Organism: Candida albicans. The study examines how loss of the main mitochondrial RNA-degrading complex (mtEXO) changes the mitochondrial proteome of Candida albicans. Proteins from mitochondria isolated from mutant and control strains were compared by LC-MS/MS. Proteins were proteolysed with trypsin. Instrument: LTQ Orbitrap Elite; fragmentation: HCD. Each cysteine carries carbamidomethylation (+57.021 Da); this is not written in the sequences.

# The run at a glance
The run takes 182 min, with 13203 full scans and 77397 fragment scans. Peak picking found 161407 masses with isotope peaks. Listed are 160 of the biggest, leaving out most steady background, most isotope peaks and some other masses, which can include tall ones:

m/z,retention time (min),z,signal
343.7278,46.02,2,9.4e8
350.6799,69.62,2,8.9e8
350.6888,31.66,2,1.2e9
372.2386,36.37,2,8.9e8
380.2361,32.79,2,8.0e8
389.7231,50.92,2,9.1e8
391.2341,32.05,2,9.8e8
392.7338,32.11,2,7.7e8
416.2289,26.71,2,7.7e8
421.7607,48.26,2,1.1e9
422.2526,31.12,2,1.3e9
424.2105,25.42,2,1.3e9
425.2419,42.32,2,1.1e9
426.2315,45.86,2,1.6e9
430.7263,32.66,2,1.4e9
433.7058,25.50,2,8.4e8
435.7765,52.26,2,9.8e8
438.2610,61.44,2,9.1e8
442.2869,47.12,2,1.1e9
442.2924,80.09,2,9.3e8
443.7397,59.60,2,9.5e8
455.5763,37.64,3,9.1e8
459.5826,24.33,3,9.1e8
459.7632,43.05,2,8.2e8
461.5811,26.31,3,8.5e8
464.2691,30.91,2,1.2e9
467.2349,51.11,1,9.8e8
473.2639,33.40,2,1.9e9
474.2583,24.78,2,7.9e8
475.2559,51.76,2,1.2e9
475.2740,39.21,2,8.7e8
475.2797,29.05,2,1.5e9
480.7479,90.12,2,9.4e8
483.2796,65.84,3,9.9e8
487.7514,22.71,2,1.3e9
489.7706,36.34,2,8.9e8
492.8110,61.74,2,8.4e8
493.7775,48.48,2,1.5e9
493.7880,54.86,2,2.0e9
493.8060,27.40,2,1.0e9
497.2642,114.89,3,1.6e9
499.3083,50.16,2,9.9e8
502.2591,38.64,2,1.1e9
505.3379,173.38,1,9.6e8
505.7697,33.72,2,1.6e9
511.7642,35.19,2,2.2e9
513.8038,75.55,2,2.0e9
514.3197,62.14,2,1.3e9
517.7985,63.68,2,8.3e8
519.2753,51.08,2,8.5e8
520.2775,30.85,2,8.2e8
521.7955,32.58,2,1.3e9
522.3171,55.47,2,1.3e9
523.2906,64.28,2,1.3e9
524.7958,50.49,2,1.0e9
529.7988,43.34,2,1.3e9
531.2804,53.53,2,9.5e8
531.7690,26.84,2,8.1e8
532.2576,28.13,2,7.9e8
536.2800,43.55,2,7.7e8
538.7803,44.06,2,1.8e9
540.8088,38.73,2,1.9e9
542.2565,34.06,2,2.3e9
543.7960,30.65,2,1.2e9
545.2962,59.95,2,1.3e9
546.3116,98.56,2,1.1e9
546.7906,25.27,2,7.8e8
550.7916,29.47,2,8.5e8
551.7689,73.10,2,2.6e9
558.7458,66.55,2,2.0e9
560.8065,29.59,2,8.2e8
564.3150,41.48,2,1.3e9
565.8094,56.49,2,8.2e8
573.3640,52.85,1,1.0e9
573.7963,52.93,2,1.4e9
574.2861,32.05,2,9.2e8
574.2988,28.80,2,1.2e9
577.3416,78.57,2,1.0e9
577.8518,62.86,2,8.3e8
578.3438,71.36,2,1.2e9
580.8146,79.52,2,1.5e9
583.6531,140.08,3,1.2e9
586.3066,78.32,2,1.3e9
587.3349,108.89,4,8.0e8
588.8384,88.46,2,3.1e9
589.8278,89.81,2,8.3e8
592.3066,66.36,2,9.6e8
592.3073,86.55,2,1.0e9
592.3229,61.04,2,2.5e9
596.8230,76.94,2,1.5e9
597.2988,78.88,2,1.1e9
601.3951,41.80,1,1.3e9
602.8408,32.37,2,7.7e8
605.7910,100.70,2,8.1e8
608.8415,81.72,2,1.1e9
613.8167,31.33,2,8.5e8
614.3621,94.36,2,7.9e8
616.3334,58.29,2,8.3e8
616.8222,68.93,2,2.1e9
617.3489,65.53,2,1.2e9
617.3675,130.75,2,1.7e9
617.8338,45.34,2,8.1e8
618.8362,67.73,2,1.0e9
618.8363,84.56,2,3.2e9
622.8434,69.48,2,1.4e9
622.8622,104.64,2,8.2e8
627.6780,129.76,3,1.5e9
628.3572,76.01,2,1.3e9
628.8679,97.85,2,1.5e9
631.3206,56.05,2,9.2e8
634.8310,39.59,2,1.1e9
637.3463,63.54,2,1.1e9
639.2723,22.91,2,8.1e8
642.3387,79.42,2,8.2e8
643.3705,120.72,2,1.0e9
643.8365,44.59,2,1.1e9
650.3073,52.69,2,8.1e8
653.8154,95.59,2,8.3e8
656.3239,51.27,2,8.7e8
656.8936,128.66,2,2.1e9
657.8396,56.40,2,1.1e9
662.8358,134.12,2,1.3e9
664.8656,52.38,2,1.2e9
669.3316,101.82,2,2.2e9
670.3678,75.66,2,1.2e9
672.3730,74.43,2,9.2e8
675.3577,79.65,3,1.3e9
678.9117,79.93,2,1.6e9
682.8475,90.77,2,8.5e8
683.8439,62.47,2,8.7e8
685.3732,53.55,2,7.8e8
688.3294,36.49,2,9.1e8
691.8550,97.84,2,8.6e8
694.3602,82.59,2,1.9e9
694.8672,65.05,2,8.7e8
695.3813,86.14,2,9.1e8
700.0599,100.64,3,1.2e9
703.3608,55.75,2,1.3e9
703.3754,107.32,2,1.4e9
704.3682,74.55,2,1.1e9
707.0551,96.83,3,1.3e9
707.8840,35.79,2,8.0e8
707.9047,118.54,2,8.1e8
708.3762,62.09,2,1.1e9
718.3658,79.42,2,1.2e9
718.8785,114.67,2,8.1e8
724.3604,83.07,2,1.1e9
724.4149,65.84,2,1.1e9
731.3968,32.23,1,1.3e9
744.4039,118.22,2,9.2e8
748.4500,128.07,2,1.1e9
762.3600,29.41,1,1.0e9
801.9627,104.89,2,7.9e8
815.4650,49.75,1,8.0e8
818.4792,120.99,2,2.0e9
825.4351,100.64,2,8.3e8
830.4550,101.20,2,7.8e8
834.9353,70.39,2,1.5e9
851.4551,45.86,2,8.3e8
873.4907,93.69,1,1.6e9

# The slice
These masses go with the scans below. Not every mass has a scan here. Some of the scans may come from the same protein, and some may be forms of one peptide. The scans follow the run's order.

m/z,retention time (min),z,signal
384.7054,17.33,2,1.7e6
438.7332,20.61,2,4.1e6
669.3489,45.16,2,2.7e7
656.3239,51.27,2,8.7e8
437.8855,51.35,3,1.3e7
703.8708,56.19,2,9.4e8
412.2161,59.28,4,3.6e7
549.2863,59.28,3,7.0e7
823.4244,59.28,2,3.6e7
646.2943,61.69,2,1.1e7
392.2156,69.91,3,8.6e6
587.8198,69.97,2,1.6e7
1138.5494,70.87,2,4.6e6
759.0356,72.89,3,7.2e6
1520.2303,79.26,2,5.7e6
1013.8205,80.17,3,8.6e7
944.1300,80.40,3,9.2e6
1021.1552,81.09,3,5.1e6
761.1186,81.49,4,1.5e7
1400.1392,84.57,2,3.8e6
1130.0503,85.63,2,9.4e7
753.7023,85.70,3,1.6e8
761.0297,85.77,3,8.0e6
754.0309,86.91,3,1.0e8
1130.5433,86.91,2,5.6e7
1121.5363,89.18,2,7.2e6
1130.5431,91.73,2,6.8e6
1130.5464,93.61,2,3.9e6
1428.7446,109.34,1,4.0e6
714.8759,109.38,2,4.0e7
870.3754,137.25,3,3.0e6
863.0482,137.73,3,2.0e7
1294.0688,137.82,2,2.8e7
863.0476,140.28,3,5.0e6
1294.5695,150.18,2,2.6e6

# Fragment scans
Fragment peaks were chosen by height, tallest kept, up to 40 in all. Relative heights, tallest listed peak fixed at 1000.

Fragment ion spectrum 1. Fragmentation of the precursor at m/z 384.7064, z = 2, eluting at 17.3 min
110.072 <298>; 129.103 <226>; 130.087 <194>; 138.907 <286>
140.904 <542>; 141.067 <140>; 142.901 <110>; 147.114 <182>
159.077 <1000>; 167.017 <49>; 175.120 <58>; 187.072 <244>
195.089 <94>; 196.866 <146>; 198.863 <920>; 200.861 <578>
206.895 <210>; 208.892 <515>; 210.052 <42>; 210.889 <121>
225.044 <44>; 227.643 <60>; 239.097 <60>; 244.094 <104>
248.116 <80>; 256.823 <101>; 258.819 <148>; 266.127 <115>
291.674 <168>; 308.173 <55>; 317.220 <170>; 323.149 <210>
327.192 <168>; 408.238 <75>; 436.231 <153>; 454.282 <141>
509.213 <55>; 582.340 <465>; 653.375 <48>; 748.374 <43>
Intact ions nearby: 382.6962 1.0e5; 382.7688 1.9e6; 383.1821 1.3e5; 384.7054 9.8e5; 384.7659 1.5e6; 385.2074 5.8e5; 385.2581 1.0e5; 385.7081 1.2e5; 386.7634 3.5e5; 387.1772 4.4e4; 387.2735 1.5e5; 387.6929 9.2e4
Candidate sequences:
- DAGAHGLK	very strong, 99%
Fragment annotation:
ion	m/z
immonium H	110.072
y1-H2O	129.103
y1-NH3	130.087
y1	147.114
a2	159.077
b2	187.072
y4++	227.643
b3	244.094
int GAH	266.127
y6++	291.674
int HGL	308.173
y3	317.220
int GAHG	323.149
y7++	327.192
y4	454.282
b6	509.213
y6	582.340
y7	653.375

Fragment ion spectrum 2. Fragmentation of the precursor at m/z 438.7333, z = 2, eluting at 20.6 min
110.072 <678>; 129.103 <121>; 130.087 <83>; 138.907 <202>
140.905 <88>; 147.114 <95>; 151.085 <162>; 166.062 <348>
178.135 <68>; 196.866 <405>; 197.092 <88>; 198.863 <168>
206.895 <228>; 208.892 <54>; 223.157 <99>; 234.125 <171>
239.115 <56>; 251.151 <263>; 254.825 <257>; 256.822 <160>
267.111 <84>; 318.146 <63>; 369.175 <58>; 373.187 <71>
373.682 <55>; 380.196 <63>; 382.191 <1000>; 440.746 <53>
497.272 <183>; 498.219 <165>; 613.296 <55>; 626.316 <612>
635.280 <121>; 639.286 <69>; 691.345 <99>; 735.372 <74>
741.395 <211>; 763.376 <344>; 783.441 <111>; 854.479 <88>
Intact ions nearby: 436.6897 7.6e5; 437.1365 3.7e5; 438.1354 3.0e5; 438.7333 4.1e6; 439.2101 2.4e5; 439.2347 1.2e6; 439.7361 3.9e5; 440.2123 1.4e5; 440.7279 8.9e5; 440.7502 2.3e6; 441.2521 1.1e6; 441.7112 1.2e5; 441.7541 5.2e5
Candidate sequences: not identified

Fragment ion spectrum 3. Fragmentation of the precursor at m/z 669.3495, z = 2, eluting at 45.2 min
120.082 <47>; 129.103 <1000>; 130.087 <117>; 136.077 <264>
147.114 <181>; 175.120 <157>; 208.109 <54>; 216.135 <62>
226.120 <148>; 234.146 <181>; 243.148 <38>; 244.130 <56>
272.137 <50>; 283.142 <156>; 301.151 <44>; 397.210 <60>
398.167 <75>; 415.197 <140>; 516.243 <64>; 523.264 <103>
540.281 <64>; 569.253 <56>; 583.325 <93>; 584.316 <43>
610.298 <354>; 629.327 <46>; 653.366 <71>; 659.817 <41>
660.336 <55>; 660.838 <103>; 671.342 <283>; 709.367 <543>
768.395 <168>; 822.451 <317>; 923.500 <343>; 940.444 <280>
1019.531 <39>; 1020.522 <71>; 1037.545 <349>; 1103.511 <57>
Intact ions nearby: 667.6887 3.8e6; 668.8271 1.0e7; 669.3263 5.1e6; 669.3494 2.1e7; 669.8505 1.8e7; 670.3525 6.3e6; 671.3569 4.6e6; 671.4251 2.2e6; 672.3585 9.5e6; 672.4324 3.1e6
Candidate sequences:
- GDKNTIVSSFNR	very strong, 99%
Fragment annotation:
ion	m/z
immonium F	120.082
y1	175.120
int DK-CO	216.135
int KN	243.148
int DK	244.130
y2-NH3	272.137
b3-H2O	283.142
b3	301.151
b4-NH3	398.167
b4	415.197
b5	516.243
y4	523.264
y10++	583.325
y5	610.298
b6	629.327
prec-NH3++	660.838
y6	709.367
y7	822.451
y8	923.500
y9-H2O	1019.531
y9-NH3	1020.522
y9	1037.545

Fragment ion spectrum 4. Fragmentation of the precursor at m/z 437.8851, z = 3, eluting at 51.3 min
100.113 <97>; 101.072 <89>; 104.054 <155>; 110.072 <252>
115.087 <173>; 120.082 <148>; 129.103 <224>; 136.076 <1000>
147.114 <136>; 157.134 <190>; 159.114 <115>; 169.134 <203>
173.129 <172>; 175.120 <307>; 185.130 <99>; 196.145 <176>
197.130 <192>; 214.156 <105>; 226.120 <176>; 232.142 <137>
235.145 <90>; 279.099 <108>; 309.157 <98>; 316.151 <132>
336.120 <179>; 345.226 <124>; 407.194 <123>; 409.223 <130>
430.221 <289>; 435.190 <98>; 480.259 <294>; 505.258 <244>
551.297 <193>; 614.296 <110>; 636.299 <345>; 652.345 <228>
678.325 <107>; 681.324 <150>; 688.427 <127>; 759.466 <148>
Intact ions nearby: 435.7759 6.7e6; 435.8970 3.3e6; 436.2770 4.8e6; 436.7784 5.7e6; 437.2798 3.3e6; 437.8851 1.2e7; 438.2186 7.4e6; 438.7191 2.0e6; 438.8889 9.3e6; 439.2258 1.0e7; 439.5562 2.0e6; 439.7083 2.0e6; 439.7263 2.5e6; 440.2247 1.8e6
Candidate sequences:
- YDGVPQTAAAYR	very strong, 99%
Fragment annotation:
ion	m/z
immonium Q	101.072
immonium Y	136.076
y1	175.120
b2	279.099
b3	336.120
a4	407.194
y3	409.223
b4	435.190
y4	480.259
y5	551.297
y6	652.345

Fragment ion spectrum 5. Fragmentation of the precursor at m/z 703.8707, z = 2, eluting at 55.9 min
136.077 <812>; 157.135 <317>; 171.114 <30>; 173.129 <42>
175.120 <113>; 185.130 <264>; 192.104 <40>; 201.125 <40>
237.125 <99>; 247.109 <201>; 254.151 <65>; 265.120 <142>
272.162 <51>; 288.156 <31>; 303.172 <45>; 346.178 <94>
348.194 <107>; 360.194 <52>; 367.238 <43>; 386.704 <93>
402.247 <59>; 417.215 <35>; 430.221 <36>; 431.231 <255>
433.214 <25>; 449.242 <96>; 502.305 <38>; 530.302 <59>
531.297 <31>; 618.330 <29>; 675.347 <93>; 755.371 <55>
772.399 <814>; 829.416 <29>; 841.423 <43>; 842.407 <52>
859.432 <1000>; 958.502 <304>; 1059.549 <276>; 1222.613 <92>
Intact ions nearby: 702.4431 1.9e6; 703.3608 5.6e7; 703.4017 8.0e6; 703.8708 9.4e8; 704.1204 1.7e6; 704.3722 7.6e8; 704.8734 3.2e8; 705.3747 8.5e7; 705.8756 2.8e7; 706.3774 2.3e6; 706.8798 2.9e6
Candidate sequences:
- ALYTVSPGSEQVR	very strong, 99%
Fragment annotation:
ion	m/z
immonium Y	136.077
a2	157.135
int TV-CO	173.129
y1	175.120
b2	185.130
int TV	201.125
int YT-CO	237.125
int YT-H2O	247.109
int YT	265.120
int TVS	288.156
b3	348.194
y7++	386.704
y3	402.247
y8++	430.221
b4-H2O	431.231
b4	449.242
b5-H2O	530.302
y4	531.297
y5	618.330
y6	675.347
y7-NH3	755.371
y7	772.399
y8-H2O	841.423
y8-NH3	842.407
y8	859.432
y9	958.502
y10	1059.549
y11	1222.613

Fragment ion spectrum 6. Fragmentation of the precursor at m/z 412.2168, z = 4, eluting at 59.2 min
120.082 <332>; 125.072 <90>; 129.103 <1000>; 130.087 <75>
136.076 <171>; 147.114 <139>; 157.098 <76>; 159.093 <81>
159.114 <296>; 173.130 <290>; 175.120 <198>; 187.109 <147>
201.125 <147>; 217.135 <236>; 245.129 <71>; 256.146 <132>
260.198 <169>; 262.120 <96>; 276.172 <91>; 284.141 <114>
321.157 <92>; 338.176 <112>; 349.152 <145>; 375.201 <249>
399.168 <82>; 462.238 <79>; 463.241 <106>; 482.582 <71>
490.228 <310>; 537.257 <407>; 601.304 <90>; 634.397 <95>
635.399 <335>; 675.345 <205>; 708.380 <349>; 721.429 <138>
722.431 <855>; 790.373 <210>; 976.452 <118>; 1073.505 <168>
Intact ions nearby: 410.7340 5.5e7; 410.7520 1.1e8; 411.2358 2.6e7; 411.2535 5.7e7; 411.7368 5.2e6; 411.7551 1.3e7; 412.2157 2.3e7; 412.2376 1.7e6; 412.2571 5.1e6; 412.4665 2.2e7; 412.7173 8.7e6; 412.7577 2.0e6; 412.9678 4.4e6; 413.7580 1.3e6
Candidate sequences:
- LSPFKPWDGKDAER	very strong, 99%
Fragment annotation:
ion	m/z
immonium F	120.082
immonium W	159.093
a2	173.130
y1	175.120
b2	201.125
y6++	338.176
y3	375.201
int PWD	399.168
y12+++	482.582
y4	490.228
y9++	537.257
y10++	601.304
y6	675.345
y7	790.373
y8	976.452
y9	1073.505

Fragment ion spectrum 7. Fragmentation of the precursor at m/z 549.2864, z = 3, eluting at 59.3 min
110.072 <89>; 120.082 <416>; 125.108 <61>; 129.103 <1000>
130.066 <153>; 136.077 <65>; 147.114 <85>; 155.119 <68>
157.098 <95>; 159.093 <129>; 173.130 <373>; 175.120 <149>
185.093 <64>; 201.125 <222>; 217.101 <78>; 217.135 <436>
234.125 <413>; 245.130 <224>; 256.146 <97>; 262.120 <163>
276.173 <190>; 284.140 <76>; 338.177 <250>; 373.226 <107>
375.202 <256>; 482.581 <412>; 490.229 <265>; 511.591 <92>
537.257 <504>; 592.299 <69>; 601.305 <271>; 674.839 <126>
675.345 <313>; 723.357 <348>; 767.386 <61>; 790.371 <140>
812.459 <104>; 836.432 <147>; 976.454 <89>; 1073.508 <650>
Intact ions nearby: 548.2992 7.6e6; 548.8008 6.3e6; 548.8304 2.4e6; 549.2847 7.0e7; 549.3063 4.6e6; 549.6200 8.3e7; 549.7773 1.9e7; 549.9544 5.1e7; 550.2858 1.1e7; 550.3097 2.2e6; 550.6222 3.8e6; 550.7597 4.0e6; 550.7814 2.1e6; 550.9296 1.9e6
The same neutral mass as scan 6, at another charge and at about the same time. The peaks in common include scan 6's y6, y6++, y7, y8, y9, y9++, y10++ and y12+++.
Candidate sequences:
- LSPFKPWDGKDAER	very strong, 99%
Fragment annotation:
ion	m/z
immonium F	120.082
int SP-CO	157.098
immonium W	159.093
a2	173.130
y1	175.120
int SP	185.093
b2	201.125
int PF-CO	217.135
int PF	245.130
int PW-CO	256.146
int FK	276.173
int PW	284.140
y6++	338.177
int PFK	373.226
y3	375.202
y12+++	482.581
y4	490.229
y13+++	511.591
y9++	537.257
y10-H2O++	592.299
y10++	601.305
y11++	674.839
y6	675.345
y7	790.371
y8	976.454
y9	1073.508

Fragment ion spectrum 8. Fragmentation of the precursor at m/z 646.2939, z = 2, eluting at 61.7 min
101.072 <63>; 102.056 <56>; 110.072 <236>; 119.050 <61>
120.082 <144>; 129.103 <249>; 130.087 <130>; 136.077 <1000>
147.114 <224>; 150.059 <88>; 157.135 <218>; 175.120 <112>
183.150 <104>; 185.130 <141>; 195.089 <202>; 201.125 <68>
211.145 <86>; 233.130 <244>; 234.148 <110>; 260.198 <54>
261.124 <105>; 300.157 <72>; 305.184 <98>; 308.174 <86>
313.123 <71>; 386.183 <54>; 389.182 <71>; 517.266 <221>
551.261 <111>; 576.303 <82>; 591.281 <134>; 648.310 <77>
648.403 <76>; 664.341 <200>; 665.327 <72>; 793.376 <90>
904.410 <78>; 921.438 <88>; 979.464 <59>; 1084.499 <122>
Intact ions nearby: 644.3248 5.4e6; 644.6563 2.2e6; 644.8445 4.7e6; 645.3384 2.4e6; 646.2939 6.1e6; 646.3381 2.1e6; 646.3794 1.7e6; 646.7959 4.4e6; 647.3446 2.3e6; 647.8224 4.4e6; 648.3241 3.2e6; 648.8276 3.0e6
Candidate sequences:
- GHLENISNNYM	very strong, 99%
Fragment annotation:
ion	m/z
immonium E	102.056
immonium H	110.072
immonium Y	136.077
y1	150.059
b2	195.089
b3	308.174
y2	313.123
b5	551.261
b6	664.341
b9	979.464

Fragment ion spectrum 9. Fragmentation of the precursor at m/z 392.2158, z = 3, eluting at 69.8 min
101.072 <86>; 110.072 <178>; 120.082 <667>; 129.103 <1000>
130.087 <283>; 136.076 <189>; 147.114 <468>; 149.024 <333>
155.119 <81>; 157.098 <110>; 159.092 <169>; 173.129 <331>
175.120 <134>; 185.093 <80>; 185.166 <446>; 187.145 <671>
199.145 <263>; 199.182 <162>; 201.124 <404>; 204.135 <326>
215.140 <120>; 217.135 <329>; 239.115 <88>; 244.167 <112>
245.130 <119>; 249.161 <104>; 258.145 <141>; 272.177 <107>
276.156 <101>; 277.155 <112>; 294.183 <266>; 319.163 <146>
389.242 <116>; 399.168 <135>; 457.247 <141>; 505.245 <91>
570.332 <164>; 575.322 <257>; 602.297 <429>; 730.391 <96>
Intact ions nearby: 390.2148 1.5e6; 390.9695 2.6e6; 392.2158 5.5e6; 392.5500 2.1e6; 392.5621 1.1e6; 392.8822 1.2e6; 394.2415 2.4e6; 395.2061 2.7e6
Against scan 7, this peptide measures about 471.21 Da lighter. Shared peaks include that scan's b2. Moved by the same mass: that scan's y6 to 204.135 (y2 here), y7 to 319.163 (y3 here), y8 to 505.245 (y4 here), y9 to 602.297 (y5 here).
Candidate sequences:
- LSPFKPWDGK	very strong, 99%
Fragment annotation:
ion	m/z
immonium F	120.082
y1-H2O	129.103
y1-NH3	130.087
y1	147.114
immonium W	159.092
a2	173.129
b2	201.124
y2	204.135
y3	319.163
int PWD	399.168
y4	505.245
y5	602.297
y6	730.391

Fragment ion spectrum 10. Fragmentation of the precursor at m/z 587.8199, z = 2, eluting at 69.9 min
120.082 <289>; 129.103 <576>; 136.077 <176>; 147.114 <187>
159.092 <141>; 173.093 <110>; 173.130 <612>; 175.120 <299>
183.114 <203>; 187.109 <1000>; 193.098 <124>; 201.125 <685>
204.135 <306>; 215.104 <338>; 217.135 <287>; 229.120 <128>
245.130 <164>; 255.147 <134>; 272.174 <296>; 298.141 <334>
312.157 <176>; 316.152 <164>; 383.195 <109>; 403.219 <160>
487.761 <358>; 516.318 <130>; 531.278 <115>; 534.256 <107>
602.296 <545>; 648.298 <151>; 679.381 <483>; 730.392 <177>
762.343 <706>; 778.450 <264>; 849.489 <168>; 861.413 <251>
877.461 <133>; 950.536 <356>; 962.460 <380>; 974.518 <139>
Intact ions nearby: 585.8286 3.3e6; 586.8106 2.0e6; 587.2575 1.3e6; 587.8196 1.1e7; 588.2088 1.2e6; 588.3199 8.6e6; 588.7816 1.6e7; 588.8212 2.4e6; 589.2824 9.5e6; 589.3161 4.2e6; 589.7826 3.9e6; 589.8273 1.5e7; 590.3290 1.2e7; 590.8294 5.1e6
Same neutral mass as scan 9, in a different charge state and at about the same time. Shared peaks include scan 9's b2, y1, y2, y5 and y6.
Candidate sequences:
- LSPFKPWDGK	very strong, 99%
Fragment annotation:
ion	m/z
immonium F	120.082
y1-H2O	129.103
y1	147.114
immonium W	159.092
a2	173.130
b2-H2O	183.114
y2-NH3	187.109
b2	201.125
y2	204.135
int PF-CO	217.135
int PF	245.130
y8++	487.761
y9++	531.278
y5	602.296
y6	730.392
y7	877.461
y8	974.518

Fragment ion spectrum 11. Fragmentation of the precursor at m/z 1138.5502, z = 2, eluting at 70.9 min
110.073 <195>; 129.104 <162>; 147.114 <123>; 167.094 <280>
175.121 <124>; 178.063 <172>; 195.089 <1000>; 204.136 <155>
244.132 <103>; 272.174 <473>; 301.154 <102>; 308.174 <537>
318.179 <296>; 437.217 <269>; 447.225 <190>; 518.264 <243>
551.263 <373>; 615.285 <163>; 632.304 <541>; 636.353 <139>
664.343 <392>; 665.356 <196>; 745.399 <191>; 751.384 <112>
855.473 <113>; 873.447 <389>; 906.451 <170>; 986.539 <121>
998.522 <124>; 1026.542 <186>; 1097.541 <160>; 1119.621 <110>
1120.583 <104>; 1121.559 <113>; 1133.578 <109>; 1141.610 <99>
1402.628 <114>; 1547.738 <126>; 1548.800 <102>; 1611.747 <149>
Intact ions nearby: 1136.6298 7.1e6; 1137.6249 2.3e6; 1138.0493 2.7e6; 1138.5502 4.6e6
Candidate sequences:
- GHLENISNNYM(ox)IGAINAENGK at M+1	very strong, 99%
Fragment annotation:
ion	m/z
immonium H	110.073
y1-H2O	129.104
y1	147.114
a2	167.094
b2	195.089
y2	204.136
y3-NH3	301.154
b3	308.174
y3	318.179
b4	437.217
y4	447.225
y5	518.264
b5	551.263
y6-NH3	615.285
y6	632.304
a6	636.353
b6	664.343
y7	745.399
b7	751.384
y9	873.447
y10	986.539
y11	1133.578
b12	1402.628
y15	1611.747

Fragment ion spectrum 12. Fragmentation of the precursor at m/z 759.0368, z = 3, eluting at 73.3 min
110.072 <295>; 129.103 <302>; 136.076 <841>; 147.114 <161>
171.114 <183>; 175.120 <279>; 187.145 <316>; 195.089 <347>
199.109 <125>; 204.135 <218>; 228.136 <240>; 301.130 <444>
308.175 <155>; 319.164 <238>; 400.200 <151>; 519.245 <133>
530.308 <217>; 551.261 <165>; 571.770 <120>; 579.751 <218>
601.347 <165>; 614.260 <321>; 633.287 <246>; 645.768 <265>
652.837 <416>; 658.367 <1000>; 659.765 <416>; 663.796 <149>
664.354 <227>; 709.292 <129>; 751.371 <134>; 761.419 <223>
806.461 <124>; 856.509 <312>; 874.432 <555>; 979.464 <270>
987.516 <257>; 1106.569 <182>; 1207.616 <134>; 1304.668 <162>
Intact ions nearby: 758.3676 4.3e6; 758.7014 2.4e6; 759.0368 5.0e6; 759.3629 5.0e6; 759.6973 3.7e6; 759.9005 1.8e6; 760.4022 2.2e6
Relative to scan 8, this peptide measures about 983.52 Da heavier. The peaks in common include that scan's b2, b3, b5 and b9.
Candidate sequences:
- GHLENISNNYM(ox)IGAINAENGK	strong, 90%
Fragment annotation:
ion	m/z
immonium H	110.072
y1-H2O	129.103
immonium Y	136.076
y1	147.114
b2	195.089
y2	204.135
b3	308.175
y8-NH3++	400.200
b5	551.261
b10++	571.770
b7	751.371
b9	979.464
Apparently also in the isolation window: YHVVDHEYDCVVVGAGGAGLR, 3+, precursor 758.37. Ions: y1 175.120, b2 301.130, y6 530.308, y7 601.347, y8 658.367, y10 856.509

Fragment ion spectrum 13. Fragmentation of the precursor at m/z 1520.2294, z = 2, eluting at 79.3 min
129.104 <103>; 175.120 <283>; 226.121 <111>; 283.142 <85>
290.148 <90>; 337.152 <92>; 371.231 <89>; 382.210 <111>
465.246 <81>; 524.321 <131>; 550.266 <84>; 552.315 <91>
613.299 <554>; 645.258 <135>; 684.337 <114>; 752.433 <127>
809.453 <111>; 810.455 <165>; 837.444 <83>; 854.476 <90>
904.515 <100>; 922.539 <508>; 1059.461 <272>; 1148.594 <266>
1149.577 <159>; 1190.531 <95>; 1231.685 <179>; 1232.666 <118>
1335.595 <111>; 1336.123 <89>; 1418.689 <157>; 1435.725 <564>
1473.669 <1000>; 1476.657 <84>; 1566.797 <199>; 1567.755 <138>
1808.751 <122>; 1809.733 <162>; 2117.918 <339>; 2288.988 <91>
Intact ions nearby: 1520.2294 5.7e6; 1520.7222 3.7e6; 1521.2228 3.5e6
Candidate sequences:
- LKEPQGVGLPPDGYDPGENTYQAPPEDR	strong, 90%
Fragment annotation:
ion	m/z
y1	175.120
int PQ	226.121
int PQG	283.142
y2	290.148
b3	371.231
int PQGV	382.210
int PQGVGL	552.315
y5	613.299
int PPDGYD	645.258
y6	684.337
b7	752.433
b8	809.453
b9	922.539
y19++	1059.461
b12	1231.685
y13	1473.669
b15	1566.797
y19	2117.918

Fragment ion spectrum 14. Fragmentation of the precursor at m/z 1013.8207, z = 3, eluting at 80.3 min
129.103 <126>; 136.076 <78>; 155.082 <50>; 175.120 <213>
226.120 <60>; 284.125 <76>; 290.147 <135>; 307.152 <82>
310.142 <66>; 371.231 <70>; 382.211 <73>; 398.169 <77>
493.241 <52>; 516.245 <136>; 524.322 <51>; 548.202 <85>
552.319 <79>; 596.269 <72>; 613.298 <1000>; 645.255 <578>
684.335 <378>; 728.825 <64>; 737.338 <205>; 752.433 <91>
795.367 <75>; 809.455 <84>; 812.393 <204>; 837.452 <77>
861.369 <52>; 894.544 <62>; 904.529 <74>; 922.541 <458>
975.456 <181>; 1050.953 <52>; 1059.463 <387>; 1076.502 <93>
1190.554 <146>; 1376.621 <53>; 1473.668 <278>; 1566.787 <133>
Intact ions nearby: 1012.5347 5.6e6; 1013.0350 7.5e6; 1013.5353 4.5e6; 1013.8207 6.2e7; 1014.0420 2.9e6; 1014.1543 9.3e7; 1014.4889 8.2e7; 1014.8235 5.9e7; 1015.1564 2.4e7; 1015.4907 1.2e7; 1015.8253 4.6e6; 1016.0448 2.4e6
The same neutral mass as scan 13, in a different charge state. The peaks in common include that scan's b9, b15, y1, y2, y5, y6, y13 and y19++.
Candidate sequences:
- LKEPQGVGLPPDGYDPGENTYQAPPEDR	very strong, 99%
Fragment annotation:
ion	m/z
immonium Y	136.076
int PG	155.082
y1	175.120
int PQ	226.120
int PGE	284.125
y2	290.147
y5++	307.152
int PPD	310.142
b3	371.231
int PQGV	382.211
int PGEN	398.169
y4	516.245
int PDGYD	548.202
int PQGVGL	552.319
y5-NH3	596.269
y5	613.298
int PPDGYD	645.255
y6	684.335
y13-NH3++	728.825
y13++	737.338
b7	752.433
y7-NH3	795.367
b8	809.455
y7	812.393
a9	894.544
b9-H2O	904.529
b9	922.541
y8	975.456
y19-NH3++	1050.953
y19++	1059.463
y9	1076.502
y10	1190.554
y12	1376.621
y13	1473.668
b15	1566.787

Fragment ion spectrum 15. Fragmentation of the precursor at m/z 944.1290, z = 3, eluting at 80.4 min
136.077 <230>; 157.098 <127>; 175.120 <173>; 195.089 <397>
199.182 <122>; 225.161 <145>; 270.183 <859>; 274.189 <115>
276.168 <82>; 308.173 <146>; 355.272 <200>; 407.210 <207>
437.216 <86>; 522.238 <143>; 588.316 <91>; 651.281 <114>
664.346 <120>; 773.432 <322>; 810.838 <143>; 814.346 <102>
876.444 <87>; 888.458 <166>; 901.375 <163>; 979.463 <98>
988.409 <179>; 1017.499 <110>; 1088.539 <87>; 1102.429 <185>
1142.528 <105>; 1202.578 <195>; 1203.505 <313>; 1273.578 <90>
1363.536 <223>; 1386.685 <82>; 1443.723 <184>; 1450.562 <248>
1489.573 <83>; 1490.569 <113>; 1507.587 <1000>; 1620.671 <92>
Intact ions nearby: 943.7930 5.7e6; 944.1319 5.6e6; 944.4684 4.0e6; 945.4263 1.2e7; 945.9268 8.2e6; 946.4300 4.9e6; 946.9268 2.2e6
Candidate sequences:
- GHLENISNNYMIGAINAEN(deam)GKANEVR at M+1	strong, 90%
Fragment annotation:
ion	m/z
immonium Y	136.077
y1	175.120
b2	195.089
y2	274.189
b3	308.173
b4	437.216
int NYMI	522.238
y5	588.316
b6	664.346
y7	773.432
y8	888.458
b9	979.463
y9	1017.499
y10	1088.539
b10	1142.528
y11	1202.578
b11	1273.578
y14	1443.723

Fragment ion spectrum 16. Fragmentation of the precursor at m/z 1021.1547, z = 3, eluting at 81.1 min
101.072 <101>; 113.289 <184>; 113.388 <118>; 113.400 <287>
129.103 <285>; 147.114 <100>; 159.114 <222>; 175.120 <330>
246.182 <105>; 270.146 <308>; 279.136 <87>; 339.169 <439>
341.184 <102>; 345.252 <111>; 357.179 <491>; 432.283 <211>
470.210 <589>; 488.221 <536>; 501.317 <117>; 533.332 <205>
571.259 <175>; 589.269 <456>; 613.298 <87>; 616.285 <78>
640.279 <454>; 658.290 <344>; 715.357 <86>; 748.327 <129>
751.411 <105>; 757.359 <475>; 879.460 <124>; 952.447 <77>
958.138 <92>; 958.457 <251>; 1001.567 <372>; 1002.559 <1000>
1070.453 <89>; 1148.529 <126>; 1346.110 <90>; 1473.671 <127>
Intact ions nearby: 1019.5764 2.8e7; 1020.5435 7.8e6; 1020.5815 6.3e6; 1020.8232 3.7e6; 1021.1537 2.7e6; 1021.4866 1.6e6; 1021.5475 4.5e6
Candidate sequences:
- LKEPQGVGLPPDGYDPGENTYQAPPEDR, carrying a sodium ion in place of a proton (+21.982 Da) at an undetermined site	weak, 40%
Fragment annotation:
ion	m/z
immonium Q	101.072
y1	175.120
y5	613.298
y19++	1070.453
y25++	1346.110
y13	1473.671

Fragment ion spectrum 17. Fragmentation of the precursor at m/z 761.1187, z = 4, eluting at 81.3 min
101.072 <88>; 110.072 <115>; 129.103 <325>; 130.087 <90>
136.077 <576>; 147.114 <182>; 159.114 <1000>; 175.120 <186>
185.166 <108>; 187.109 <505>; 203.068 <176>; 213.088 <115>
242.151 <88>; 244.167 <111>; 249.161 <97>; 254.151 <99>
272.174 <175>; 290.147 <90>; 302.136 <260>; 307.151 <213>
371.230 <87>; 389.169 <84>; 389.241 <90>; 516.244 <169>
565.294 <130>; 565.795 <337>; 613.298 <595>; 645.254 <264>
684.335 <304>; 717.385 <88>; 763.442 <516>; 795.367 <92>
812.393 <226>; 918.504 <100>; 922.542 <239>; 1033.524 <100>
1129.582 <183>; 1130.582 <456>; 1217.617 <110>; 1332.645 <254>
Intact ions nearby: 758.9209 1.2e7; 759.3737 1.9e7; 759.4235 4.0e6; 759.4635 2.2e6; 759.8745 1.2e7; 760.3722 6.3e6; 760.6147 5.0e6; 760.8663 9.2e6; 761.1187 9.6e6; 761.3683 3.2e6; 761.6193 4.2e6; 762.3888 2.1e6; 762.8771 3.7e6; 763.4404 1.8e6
Candidate sequences:
- LKEPQGVGLPPDGYDPGENTYQAPPEDR at M+2	strong, 85%
Fragment annotation:
ion	m/z
immonium Q	101.072
immonium Y	136.077
y1	175.120
y2	290.147
y5++	307.151
b3	371.230
y4	516.244
y5	613.298
int PPDGYD	645.254
y6	684.335
b14-H2O++	717.385
y7-NH3	795.367
y7	812.393
b9	922.542

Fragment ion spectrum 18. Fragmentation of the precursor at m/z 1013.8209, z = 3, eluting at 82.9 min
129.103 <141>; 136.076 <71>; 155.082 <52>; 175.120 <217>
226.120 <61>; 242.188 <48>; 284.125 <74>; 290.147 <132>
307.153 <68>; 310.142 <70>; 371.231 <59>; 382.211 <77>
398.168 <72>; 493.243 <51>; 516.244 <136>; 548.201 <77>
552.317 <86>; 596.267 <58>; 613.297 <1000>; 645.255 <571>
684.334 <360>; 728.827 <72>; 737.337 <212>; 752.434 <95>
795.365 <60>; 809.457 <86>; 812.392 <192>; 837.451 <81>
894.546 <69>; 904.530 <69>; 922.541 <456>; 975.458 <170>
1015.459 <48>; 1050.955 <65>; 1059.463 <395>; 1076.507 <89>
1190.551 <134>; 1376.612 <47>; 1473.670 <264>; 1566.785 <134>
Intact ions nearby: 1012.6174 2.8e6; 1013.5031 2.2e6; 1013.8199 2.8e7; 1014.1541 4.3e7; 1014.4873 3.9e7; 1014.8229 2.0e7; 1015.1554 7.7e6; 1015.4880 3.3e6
Same precursor as scan 14, but 3 min later. Shared peaks include scan 14's y7, y8, y9, y10, y12, y13, y13++ and y19++.
Candidate sequences:
- LKEPQGVGLPPDGYDPGENTYQAPPEDR	very strong, 99%
Fragment annotation:
ion	m/z
immonium Y	136.076
int PG	155.082
y1	175.120
int PQ	226.120
b2	242.188
int PGE	284.125
y2	290.147
y5++	307.153
int PPD	310.142
b3	371.231
int PQGV	382.211
int PGEN	398.168
y4	516.244
int PDGYD	548.201
int PQGVGL	552.317
y5-NH3	596.267
y5	613.297
int PPDGYD	645.255
y6	684.334
y13-NH3++	728.827
y13++	737.337
b7	752.434
y7-NH3	795.365
b8	809.457
y7	812.392
a9	894.546
b9-H2O	904.530
b9	922.541
y8	975.458
y19-NH3++	1050.955
y19++	1059.463
y9	1076.507
y10	1190.551
y12	1376.612
y13	1473.670
b15	1566.785

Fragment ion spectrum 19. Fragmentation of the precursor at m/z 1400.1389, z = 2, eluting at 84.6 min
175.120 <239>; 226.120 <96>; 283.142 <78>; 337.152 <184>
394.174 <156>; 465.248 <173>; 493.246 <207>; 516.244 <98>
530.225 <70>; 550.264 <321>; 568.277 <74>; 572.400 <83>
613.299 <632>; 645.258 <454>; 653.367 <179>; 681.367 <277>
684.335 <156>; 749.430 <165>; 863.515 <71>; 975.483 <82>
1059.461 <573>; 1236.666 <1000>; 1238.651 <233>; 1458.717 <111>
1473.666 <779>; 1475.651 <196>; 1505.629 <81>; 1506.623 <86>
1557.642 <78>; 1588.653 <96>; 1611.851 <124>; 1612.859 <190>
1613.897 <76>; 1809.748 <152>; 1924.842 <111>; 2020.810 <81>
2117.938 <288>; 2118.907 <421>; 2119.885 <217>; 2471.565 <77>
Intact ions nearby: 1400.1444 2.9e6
Candidate sequences:
- EPQGVGLPPDGYDPGENTYQAPPEDR at M+1	strong, 90%
Fragment annotation:
ion	m/z
y1	175.120
int PQ	226.120
int PQG	283.142
b3-H2O	337.152
b4-H2O	394.174
b5-H2O	493.246
y4	516.244
int PPDGY	530.225
b6-H2O	550.264
b6	568.277
y5	613.299
int PPDGYD	645.258
a7	653.367
b7	681.367
y6	684.335
y19++	1059.461
y13	1473.666
y19	2117.938

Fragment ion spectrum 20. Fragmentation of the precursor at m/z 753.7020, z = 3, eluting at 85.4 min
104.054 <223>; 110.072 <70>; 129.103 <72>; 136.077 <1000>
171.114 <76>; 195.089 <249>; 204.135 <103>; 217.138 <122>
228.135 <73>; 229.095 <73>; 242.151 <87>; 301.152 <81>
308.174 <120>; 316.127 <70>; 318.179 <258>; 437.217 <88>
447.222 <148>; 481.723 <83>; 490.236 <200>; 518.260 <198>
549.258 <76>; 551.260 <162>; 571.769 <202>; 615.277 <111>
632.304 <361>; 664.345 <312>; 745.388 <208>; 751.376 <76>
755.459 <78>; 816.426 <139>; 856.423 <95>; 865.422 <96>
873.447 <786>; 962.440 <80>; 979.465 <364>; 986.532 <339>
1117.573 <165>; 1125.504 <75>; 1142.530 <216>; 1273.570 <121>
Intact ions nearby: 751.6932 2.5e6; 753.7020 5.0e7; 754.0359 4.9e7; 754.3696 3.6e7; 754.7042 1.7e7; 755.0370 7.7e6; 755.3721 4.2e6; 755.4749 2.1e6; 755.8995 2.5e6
Compared with scan 12, the neutral mass is about 16.00 Da lighter. Shared peaks include scan 12's b2, b3, b5, b7, b9, b10++ and y2.
Candidate sequences:
- GHLENISNNYMIGAINAENGK	very strong, 99%
Fragment annotation:
ion	m/z
immonium M	104.054
immonium H	110.072
y1-H2O	129.103
immonium Y	136.077
int IG	171.114
b2	195.089
y2	204.135
int NI	228.135
int NN	229.095
int IGA	242.151
y3-NH3	301.152
b3	308.174
int SNN	316.127
y3	318.179
b4	437.217
y4	447.222
b9-NH3++	481.723
b9++	490.236
y5	518.260
b5	551.260
b10++	571.769
y6-NH3	615.277
y6	632.304
b6	664.345
y7	745.388
b7	751.376
y8	816.426
y9-NH3	856.423
b8	865.422
y9	873.447
b9-NH3	962.440
b9	979.465
y10	986.532
y11	1117.573
b10-NH3	1125.504
b10	1142.530
b11	1273.570

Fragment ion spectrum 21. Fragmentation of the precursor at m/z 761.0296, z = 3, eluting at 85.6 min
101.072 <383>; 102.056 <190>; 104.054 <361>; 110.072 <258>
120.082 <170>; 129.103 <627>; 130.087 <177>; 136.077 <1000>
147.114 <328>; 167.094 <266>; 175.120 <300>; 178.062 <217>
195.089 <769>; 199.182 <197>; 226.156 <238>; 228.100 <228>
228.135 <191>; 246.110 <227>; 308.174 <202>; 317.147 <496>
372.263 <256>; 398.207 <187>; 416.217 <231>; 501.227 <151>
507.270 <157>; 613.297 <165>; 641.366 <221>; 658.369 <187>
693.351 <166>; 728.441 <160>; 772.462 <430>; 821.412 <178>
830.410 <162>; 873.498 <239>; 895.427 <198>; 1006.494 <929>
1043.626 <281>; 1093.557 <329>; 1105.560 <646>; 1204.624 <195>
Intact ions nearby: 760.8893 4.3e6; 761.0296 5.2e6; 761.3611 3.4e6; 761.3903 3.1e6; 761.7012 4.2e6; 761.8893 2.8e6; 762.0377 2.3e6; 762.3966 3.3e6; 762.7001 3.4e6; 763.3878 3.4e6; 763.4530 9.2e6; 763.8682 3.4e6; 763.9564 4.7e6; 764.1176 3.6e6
Candidate sequences: unidentified

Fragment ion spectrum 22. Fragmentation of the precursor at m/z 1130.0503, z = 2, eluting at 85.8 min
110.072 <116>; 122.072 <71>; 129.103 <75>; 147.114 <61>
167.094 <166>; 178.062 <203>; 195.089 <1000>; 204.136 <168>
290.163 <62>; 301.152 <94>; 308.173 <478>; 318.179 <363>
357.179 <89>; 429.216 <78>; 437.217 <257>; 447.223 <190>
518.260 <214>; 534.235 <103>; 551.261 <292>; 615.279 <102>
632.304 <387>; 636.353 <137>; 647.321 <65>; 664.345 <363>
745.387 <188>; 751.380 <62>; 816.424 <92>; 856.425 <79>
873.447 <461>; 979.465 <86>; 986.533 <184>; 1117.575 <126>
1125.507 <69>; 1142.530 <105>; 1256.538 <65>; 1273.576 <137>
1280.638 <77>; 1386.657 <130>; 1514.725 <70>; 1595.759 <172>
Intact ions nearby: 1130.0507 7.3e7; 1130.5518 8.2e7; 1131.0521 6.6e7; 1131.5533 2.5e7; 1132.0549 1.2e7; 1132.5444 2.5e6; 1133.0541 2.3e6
The same neutral mass as scan 20, at another charge and at about the same time. Shared peaks include that scan's y4, y5, y6, y7, y8, y9, y10 and y11.
Candidate sequences:
- GHLENISNNYMIGAINAENGK	very strong, 99%
Fragment annotation:
ion	m/z
immonium H	110.072
y1-H2O	129.103
y1	147.114
a2	167.094
b2	195.089
y2	204.136
b3-H2O	290.163
y3-NH3	301.152
b3	308.173
y3	318.179
int LEN	357.179
y4-H2O	429.216
b4	437.217
y4	447.223
y5	518.260
b5-NH3	534.235
b5	551.261
y6-NH3	615.279
y6	632.304
a6	636.353
b6-NH3	647.321
b6	664.345
y7	745.387
b7	751.380
y8	816.424
y9-NH3	856.425
y9	873.447
b9	979.465
y10	986.533
y11	1117.575
b10-NH3	1125.507
b10	1142.530
b11-NH3	1256.538
b11	1273.576
y12	1280.638
b12	1386.657
b14	1514.725
y15	1595.759

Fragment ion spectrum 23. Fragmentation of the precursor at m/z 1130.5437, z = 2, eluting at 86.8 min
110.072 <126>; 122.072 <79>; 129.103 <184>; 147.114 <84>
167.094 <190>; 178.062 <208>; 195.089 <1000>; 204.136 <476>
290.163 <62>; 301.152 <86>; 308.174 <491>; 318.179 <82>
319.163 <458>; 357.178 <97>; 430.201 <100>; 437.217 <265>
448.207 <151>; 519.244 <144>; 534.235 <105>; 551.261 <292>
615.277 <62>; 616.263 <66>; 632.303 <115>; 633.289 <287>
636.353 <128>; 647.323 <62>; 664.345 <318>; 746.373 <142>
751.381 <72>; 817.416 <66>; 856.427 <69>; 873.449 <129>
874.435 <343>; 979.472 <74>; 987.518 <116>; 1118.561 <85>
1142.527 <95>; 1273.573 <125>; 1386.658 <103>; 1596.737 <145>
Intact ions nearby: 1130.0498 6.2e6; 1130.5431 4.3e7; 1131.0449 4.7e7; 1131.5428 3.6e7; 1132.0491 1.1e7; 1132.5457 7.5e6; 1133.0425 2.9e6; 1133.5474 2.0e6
Against scan 22, this peptide measures about 0.99 Da heavier. Recurring here: that scan's b6, b7, b9, b10, b11, b12, y1 and y2. Shifted by that mass: that scan's y3 to 319.163, y4 to 448.207, y5 to 519.244, y6 to 633.289, y7 to 746.373.
Candidate sequences:
- GHLENISNNYMIGAINAEN(deam)GK	very strong, 99%
Fragment annotation:
ion	m/z
immonium H	110.072
y1-H2O	129.103
y1	147.114
a2	167.094
b2	195.089
y2	204.136
b3-H2O	290.163
y3-H2O	301.152
b3	308.174
y3	319.163
int LEN	357.178
y4-H2O	430.201
b4	437.217
y4	448.207
y5	519.244
b5-NH3	534.235
b5	551.261
y6-H2O	615.277
y6-NH3	616.263
y6	633.289
a6	636.353
b6-NH3	647.323
b6	664.345
y7	746.373
b7	751.381
y8	817.416
y9-H2O	856.427
y9	874.435
b9	979.472
y10	987.518
y11	1118.561
b10	1142.527
b11	1273.573
b12	1386.658
y15	1596.737

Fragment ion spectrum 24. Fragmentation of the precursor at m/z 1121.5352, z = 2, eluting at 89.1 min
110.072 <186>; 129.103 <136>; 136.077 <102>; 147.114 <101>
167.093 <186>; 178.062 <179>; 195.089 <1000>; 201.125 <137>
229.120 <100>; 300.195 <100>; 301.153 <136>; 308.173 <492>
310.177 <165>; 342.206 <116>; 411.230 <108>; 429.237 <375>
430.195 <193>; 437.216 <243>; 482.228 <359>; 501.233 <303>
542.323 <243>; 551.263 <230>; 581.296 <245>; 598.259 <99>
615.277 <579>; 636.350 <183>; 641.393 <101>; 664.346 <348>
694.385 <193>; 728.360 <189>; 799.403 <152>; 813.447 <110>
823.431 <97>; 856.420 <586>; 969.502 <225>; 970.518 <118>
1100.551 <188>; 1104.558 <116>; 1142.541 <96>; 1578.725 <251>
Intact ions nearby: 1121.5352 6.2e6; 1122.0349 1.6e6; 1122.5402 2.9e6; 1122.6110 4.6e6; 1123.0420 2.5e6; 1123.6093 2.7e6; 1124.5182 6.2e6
Relative to scan 20, this peptide measures about 17.03 Da lighter. The peaks in common include scan 20's b2, b3, b4, b5, b6 and b10. Shifted by that mass: scan 20's y3 to 301.153, y4 to 430.195, y5 to 501.233, y6 to 615.277, y7 to 728.360.
Candidate sequences:
- GHLENISNNYMIGAINAEN(-nh3)GK	moderate, 75%
Fragment annotation:
ion	m/z
immonium H	110.072
y1-H2O	129.103
immonium Y	136.077
y1	147.114
a2	167.093
b2	195.089
int IS	201.125
y3	301.153
b3	308.173
y4	430.195
b4	437.216
y5	501.233
b5	551.263
y6-NH3	598.259
y6	615.277
a6	636.350
b6	664.346
y7	728.360
y8	799.403
y9	856.420
y10	969.502
y11	1100.551
b10	1142.541
y15	1578.725

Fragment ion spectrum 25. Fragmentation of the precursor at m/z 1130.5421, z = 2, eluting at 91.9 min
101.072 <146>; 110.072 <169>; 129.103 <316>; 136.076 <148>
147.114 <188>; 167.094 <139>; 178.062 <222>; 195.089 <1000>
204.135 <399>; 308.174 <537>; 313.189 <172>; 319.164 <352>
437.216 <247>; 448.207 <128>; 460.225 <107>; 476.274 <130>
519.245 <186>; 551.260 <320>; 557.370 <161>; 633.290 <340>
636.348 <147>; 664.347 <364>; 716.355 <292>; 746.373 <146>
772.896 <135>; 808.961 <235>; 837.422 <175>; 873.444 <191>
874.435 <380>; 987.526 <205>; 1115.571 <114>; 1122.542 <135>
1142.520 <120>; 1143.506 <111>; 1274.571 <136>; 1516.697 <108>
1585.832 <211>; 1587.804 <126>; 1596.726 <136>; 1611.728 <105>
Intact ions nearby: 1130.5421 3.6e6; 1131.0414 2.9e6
Same precursor as scan 23, but 5 min later. Shared peaks include scan 23's y2, y3, y4, y5, y6, y7, y9 and y10.
Candidate sequences:
- GHLENISNNYMIGAINAEN(deam)GK	very strong, 99%
Fragment annotation:
ion	m/z
immonium H	110.072
y1-H2O	129.103
immonium Y	136.076
y1	147.114
a2	167.094
b2	195.089
y2	204.135
b3	308.174
y3	319.164
b4	437.216
y4	448.207
y5	519.245
b5	551.260
y6	633.290
a6	636.348
b6	664.347
y7	746.373
y9	874.435
y10	987.526
b10	1142.520

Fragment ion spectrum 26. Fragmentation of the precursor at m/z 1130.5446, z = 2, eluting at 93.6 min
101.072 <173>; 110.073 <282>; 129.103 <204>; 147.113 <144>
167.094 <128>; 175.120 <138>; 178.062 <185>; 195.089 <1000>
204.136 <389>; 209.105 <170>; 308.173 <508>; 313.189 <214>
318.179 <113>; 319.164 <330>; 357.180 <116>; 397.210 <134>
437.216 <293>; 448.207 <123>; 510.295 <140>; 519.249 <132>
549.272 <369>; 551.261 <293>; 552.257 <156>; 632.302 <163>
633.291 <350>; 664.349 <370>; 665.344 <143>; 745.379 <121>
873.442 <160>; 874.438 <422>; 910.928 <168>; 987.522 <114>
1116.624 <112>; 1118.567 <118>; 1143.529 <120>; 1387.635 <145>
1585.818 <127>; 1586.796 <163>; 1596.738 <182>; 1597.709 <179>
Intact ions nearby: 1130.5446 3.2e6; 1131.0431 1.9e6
Same precursor as scan 23, but 7 min later. Recurring here: that scan's y3, y4, y5, y6, y9, y10, y11 and y15.
Candidate sequences:
- GHLENISNNYMIGAINAEN(deam)GK	very strong, 99%
Fragment annotation:
ion	m/z
immonium H	110.073
y1-H2O	129.103
y1	147.113
a2	167.094
b2	195.089
y2	204.136
b3	308.173
y3	319.164
int LEN	357.180
b4	437.216
y4	448.207
y5	519.249
b5	551.261
y12-H2O++	632.302
y6	633.291
b6	664.349
y9	874.438
y10	987.522
y11	1118.567
y15	1596.738

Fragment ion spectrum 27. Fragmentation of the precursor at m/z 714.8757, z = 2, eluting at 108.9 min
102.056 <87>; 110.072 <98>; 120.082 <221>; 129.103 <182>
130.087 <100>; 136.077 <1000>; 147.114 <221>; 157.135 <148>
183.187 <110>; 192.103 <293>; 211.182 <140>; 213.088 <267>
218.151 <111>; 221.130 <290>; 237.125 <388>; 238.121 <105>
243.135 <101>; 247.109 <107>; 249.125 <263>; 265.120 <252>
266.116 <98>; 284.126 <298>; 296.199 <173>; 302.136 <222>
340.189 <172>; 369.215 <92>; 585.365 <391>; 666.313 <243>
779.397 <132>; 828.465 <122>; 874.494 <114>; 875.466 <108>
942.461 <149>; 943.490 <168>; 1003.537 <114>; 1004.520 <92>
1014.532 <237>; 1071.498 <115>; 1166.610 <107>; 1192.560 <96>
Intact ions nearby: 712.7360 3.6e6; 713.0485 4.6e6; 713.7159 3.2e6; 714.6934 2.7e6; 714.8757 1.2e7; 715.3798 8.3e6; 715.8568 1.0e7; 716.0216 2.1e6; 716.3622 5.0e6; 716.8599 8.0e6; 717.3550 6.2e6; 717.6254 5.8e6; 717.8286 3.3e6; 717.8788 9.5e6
Candidate sequences:
- ETAIAN(deam)GWPLEVK	very strong, 99%
Fragment annotation:
ion	m/z
a1	102.056
y1-H2O	129.103
y1-NH3	130.087
y1	147.114
b2-H2O	213.088
b3-H2O	284.126
b3	302.136
int PLE	340.189
y5	585.365
y7	828.465
y8	943.490
y9	1014.532

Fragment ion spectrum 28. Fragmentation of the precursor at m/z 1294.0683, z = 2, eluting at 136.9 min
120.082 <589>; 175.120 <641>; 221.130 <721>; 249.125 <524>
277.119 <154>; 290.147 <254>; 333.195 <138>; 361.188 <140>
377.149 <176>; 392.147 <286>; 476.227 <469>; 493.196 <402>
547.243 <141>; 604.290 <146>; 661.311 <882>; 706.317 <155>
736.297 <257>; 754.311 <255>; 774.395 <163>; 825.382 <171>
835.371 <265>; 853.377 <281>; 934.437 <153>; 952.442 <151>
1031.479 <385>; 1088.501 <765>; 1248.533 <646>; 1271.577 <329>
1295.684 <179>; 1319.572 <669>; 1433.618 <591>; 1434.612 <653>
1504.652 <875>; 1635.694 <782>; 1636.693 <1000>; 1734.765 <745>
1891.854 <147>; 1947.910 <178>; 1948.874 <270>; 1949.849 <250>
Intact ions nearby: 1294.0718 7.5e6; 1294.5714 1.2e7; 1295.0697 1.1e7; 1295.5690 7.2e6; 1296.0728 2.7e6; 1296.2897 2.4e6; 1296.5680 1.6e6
Candidate sequences:
- TFEDFGGVVMANACGPCIGQWDR	very strong, 99%
Fragment annotation:
ion	m/z
immonium F	120.082
y1	175.120
a2	221.130
b2	249.125
int FE	277.119
y2	290.147
int FGGV	361.188
int DFGG	377.149
int FED	392.147
y3	476.227
b4	493.196
y4	604.290
y5	661.311
b7-H2O	736.297
b7	754.311
y6	774.395
a8	825.382
b8-H2O	835.371
b8	853.377
b9	952.442
y8	1031.479
y9	1088.501
y10	1248.533
y11	1319.572
y12	1433.618
y12 iso1	1434.612
y13	1504.652
y14	1635.694
b16-NH3	1636.693
y15	1734.765

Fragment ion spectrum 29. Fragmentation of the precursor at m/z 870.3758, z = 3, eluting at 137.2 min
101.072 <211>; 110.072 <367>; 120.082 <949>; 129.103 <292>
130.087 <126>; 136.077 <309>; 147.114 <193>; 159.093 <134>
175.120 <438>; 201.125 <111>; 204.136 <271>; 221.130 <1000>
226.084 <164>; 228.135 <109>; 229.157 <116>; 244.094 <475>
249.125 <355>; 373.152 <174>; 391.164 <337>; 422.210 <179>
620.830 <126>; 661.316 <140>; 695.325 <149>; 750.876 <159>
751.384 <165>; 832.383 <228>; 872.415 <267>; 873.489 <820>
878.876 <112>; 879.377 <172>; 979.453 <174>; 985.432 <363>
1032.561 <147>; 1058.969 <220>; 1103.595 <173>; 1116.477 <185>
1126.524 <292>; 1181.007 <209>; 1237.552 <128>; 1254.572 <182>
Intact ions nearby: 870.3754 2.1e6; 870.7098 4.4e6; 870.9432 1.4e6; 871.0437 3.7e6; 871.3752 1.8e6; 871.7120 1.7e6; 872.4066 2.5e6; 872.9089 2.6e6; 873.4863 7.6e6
Candidate sequences:
- TFEDFGGVVMANACGPCIGQWDR plus a sodium ion in place of a proton (+21.982 Da), site not determined	very weak, 35%
Fragment annotation:
ion	m/z
immonium Q	101.072
immonium F	120.082
immonium W	159.093
y1	175.120
a2	221.130
b2	249.125
y15++	878.876
y15++ iso1	879.377
y18++	985.432
y19++	1058.969
y20++	1116.477
y21++	1181.007

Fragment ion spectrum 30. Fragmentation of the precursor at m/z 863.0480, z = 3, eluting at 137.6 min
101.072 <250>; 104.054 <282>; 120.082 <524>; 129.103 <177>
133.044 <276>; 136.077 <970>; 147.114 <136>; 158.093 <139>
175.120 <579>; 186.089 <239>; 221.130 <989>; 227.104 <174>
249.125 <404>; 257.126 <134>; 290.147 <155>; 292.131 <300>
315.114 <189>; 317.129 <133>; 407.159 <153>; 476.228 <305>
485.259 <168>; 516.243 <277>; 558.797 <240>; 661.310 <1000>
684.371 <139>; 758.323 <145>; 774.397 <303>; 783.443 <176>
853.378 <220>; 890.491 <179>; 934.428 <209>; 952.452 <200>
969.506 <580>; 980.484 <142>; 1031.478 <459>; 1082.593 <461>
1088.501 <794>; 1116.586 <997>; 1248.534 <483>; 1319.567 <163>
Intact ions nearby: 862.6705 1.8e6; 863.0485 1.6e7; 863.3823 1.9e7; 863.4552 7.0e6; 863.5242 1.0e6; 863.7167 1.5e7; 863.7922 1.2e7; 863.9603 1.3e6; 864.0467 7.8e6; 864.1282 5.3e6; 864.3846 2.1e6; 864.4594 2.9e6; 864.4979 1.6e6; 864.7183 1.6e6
The same neutral mass as scan 28, at another charge. Recurring here: that scan's y2, y3, y5, y6, y8, y9, y10 and y11.
Candidate sequences:
- TFEDFGGVVMANACGPCIGQWDR	very strong, 99%
Fragment annotation:
ion	m/z
immonium Q	101.072
immonium M	104.054
immonium F	120.082
immonium C(cam)	133.044
y1-NH3	158.093
y1	175.120
int AN	186.089
a2	221.130
b2	249.125
int ANA	257.126
y2	290.147
int CGP	315.114
int MAN	317.129
y3	476.228
y8++	516.243
y5	661.310
y6	774.397
b8	853.378
y7	934.428
b9	952.452
y8	1031.478
y9	1088.501
y10	1248.534
y11	1319.567

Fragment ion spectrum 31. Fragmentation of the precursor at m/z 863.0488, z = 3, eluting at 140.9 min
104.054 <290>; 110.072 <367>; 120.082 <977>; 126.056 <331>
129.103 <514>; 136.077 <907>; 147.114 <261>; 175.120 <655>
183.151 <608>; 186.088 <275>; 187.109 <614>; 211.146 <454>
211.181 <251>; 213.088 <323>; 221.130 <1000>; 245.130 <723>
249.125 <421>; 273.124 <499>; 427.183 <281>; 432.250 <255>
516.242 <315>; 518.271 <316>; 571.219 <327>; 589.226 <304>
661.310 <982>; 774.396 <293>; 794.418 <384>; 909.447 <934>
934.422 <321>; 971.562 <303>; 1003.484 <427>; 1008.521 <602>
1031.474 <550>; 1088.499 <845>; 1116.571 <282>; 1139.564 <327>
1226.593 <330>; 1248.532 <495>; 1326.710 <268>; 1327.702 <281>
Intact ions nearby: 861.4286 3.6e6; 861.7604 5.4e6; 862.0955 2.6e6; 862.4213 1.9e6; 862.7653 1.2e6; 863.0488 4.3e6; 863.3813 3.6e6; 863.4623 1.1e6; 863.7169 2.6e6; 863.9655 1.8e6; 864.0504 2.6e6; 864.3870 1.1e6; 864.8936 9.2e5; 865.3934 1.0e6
Same precursor as scan 30, but 3 min later. The peaks in common include that scan's y1, y5, y6, y7, y8, y8++, y9 and y10.
Candidate sequences:
- TFEDFGGVVMANACGPCIGQWDR	strong, 90%
Fragment annotation:
ion	m/z
immonium M	104.054
immonium F	120.082
y1	175.120
int AN	186.088
a2	221.130
b2	249.125
y2-NH3	273.124
y8++	516.242
y5	661.310
y6	774.396
y7	934.422
y8	1031.474
y9	1088.499
y10	1248.532

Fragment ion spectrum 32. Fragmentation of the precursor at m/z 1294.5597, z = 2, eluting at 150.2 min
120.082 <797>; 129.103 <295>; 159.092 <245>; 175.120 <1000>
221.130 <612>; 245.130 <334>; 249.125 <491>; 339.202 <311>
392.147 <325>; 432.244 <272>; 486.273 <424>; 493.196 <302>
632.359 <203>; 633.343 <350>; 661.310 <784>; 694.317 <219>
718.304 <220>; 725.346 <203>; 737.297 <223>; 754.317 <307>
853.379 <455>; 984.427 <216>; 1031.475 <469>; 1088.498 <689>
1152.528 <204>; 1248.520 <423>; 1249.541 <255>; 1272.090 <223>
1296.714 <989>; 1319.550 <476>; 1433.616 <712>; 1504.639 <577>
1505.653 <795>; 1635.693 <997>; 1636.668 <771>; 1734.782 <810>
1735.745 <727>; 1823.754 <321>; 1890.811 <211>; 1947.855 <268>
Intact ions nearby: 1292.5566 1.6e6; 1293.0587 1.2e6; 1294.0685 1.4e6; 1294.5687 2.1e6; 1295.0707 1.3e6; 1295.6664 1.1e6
Candidate sequences:
- TFEDFGGVVMANACGPCIGQWDR at M+1	weak, 60%
- TFEDFGGVVMAN(deam)ACGPCIGQWDR	very weak, 5%
Either deamidation, or the instrument picked a heavier isotope.
Fragment annotation, taking the likeliest candidate:
ion	m/z
immonium F	120.082
immonium W	159.092
y1	175.120
a2	221.130
b2	249.125
int FED	392.147
b4	493.196
y5	661.310
b7	754.317
b8	853.379
y8	1031.475
y9	1088.498
y10	1248.520
y11	1319.550
y12	1433.616
y13	1504.639
y13 iso1	1505.653
y14	1635.693
b16-NH3	1636.668
y15	1734.782
y18	1947.855

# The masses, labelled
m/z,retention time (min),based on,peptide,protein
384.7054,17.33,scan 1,DAGAHGLK,ACO1
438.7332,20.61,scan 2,unassigned,-
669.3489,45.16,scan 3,GDKNTIVSSFNR,ACO1
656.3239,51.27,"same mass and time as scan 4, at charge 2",YDGVPQTAAAYR,ACO1
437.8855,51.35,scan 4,YDGVPQTAAAYR,ACO1
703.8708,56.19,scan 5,ALYTVSPGSEQVR,ACO1
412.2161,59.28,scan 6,LSPFKPWDGKDAER,ACO1
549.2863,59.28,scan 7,LSPFKPWDGKDAER,ACO1
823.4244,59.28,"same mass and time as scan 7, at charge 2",LSPFKPWDGKDAER,ACO1
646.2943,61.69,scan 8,GHLENISNNYM,ACO1
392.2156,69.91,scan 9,LSPFKPWDGK,ACO1
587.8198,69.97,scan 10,LSPFKPWDGK,ACO1
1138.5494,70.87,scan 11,GHLENISNNYM(ox)IGAINAENGK at M+1,ACO1
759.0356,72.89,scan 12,GHLENISNNYM(ox)IGAINAENGK,ACO1
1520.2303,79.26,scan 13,LKEPQGVGLPPDGYDPGENTYQAPPEDR,ACO1
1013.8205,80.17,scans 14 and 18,LKEPQGVGLPPDGYDPGENTYQAPPEDR,ACO1
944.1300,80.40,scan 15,GHLENISNNYMIGAINAEN(deam)GKANEVR at M+1,ACO1
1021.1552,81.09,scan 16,LKEPQGVGLPPDGYDPGENTYQAPPEDR with a sodium ion in place of a proton (+21.982 Da) (unlocalised) (only a guess),"ACO1, if the peptide is right"
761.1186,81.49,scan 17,LKEPQGVGLPPDGYDPGENTYQAPPEDR at M+2,ACO1
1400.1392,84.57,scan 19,EPQGVGLPPDGYDPGENTYQAPPEDR at M+1,ACO1
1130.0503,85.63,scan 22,GHLENISNNYMIGAINAENGK,ACO1
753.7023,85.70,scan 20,GHLENISNNYMIGAINAENGK,ACO1
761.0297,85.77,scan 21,unassigned,-
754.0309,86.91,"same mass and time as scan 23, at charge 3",GHLENISNNYMIGAINAEN(deam)GK,ACO1
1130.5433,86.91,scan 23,GHLENISNNYMIGAINAEN(deam)GK,ACO1
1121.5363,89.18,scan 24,GHLENISNNYMIGAINAEN(-nh3)GK (uncertain),"ACO1, if the peptide is right"
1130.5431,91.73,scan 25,GHLENISNNYMIGAINAEN(deam)GK,ACO1
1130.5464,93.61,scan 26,GHLENISNNYMIGAINAEN(deam)GK,ACO1
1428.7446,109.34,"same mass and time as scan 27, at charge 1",ETAIAN(deam)GWPLEVK,ACO1
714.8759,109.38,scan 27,ETAIAN(deam)GWPLEVK,ACO1
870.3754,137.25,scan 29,"TFEDFGGVVMANACGPCIGQWDR plus a sodium ion in place of a proton (+21.982 Da), site not determined (only a guess)","ACO1, if the peptide is right"
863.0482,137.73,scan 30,TFEDFGGVVMANACGPCIGQWDR,ACO1
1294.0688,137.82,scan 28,TFEDFGGVVMANACGPCIGQWDR,ACO1
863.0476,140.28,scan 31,TFEDFGGVVMANACGPCIGQWDR,ACO1
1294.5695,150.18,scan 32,TFEDFGGVVMANACGPCIGQWDR at M+1 (uncertain),"ACO1, if the peptide is right"

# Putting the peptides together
- Scans 1, 3, 4, 5, 6, 7, 8, 9, 10, 11, 12, 13, 14, 15, 17, 18, 19, 20, 22, 23, 25, 26, 27, 28, 30 and 31: 13 peptides of Aconitate hydratase, mitochondrial (ACO1, P82611). These scans cover residues 364-376, 400-407, 410-422, 433-455, 461-472, 522-549, 566-579, 606-631 and 638-649 of its 777 residues. Scans 16, 24, 29 and 32 may belong here too.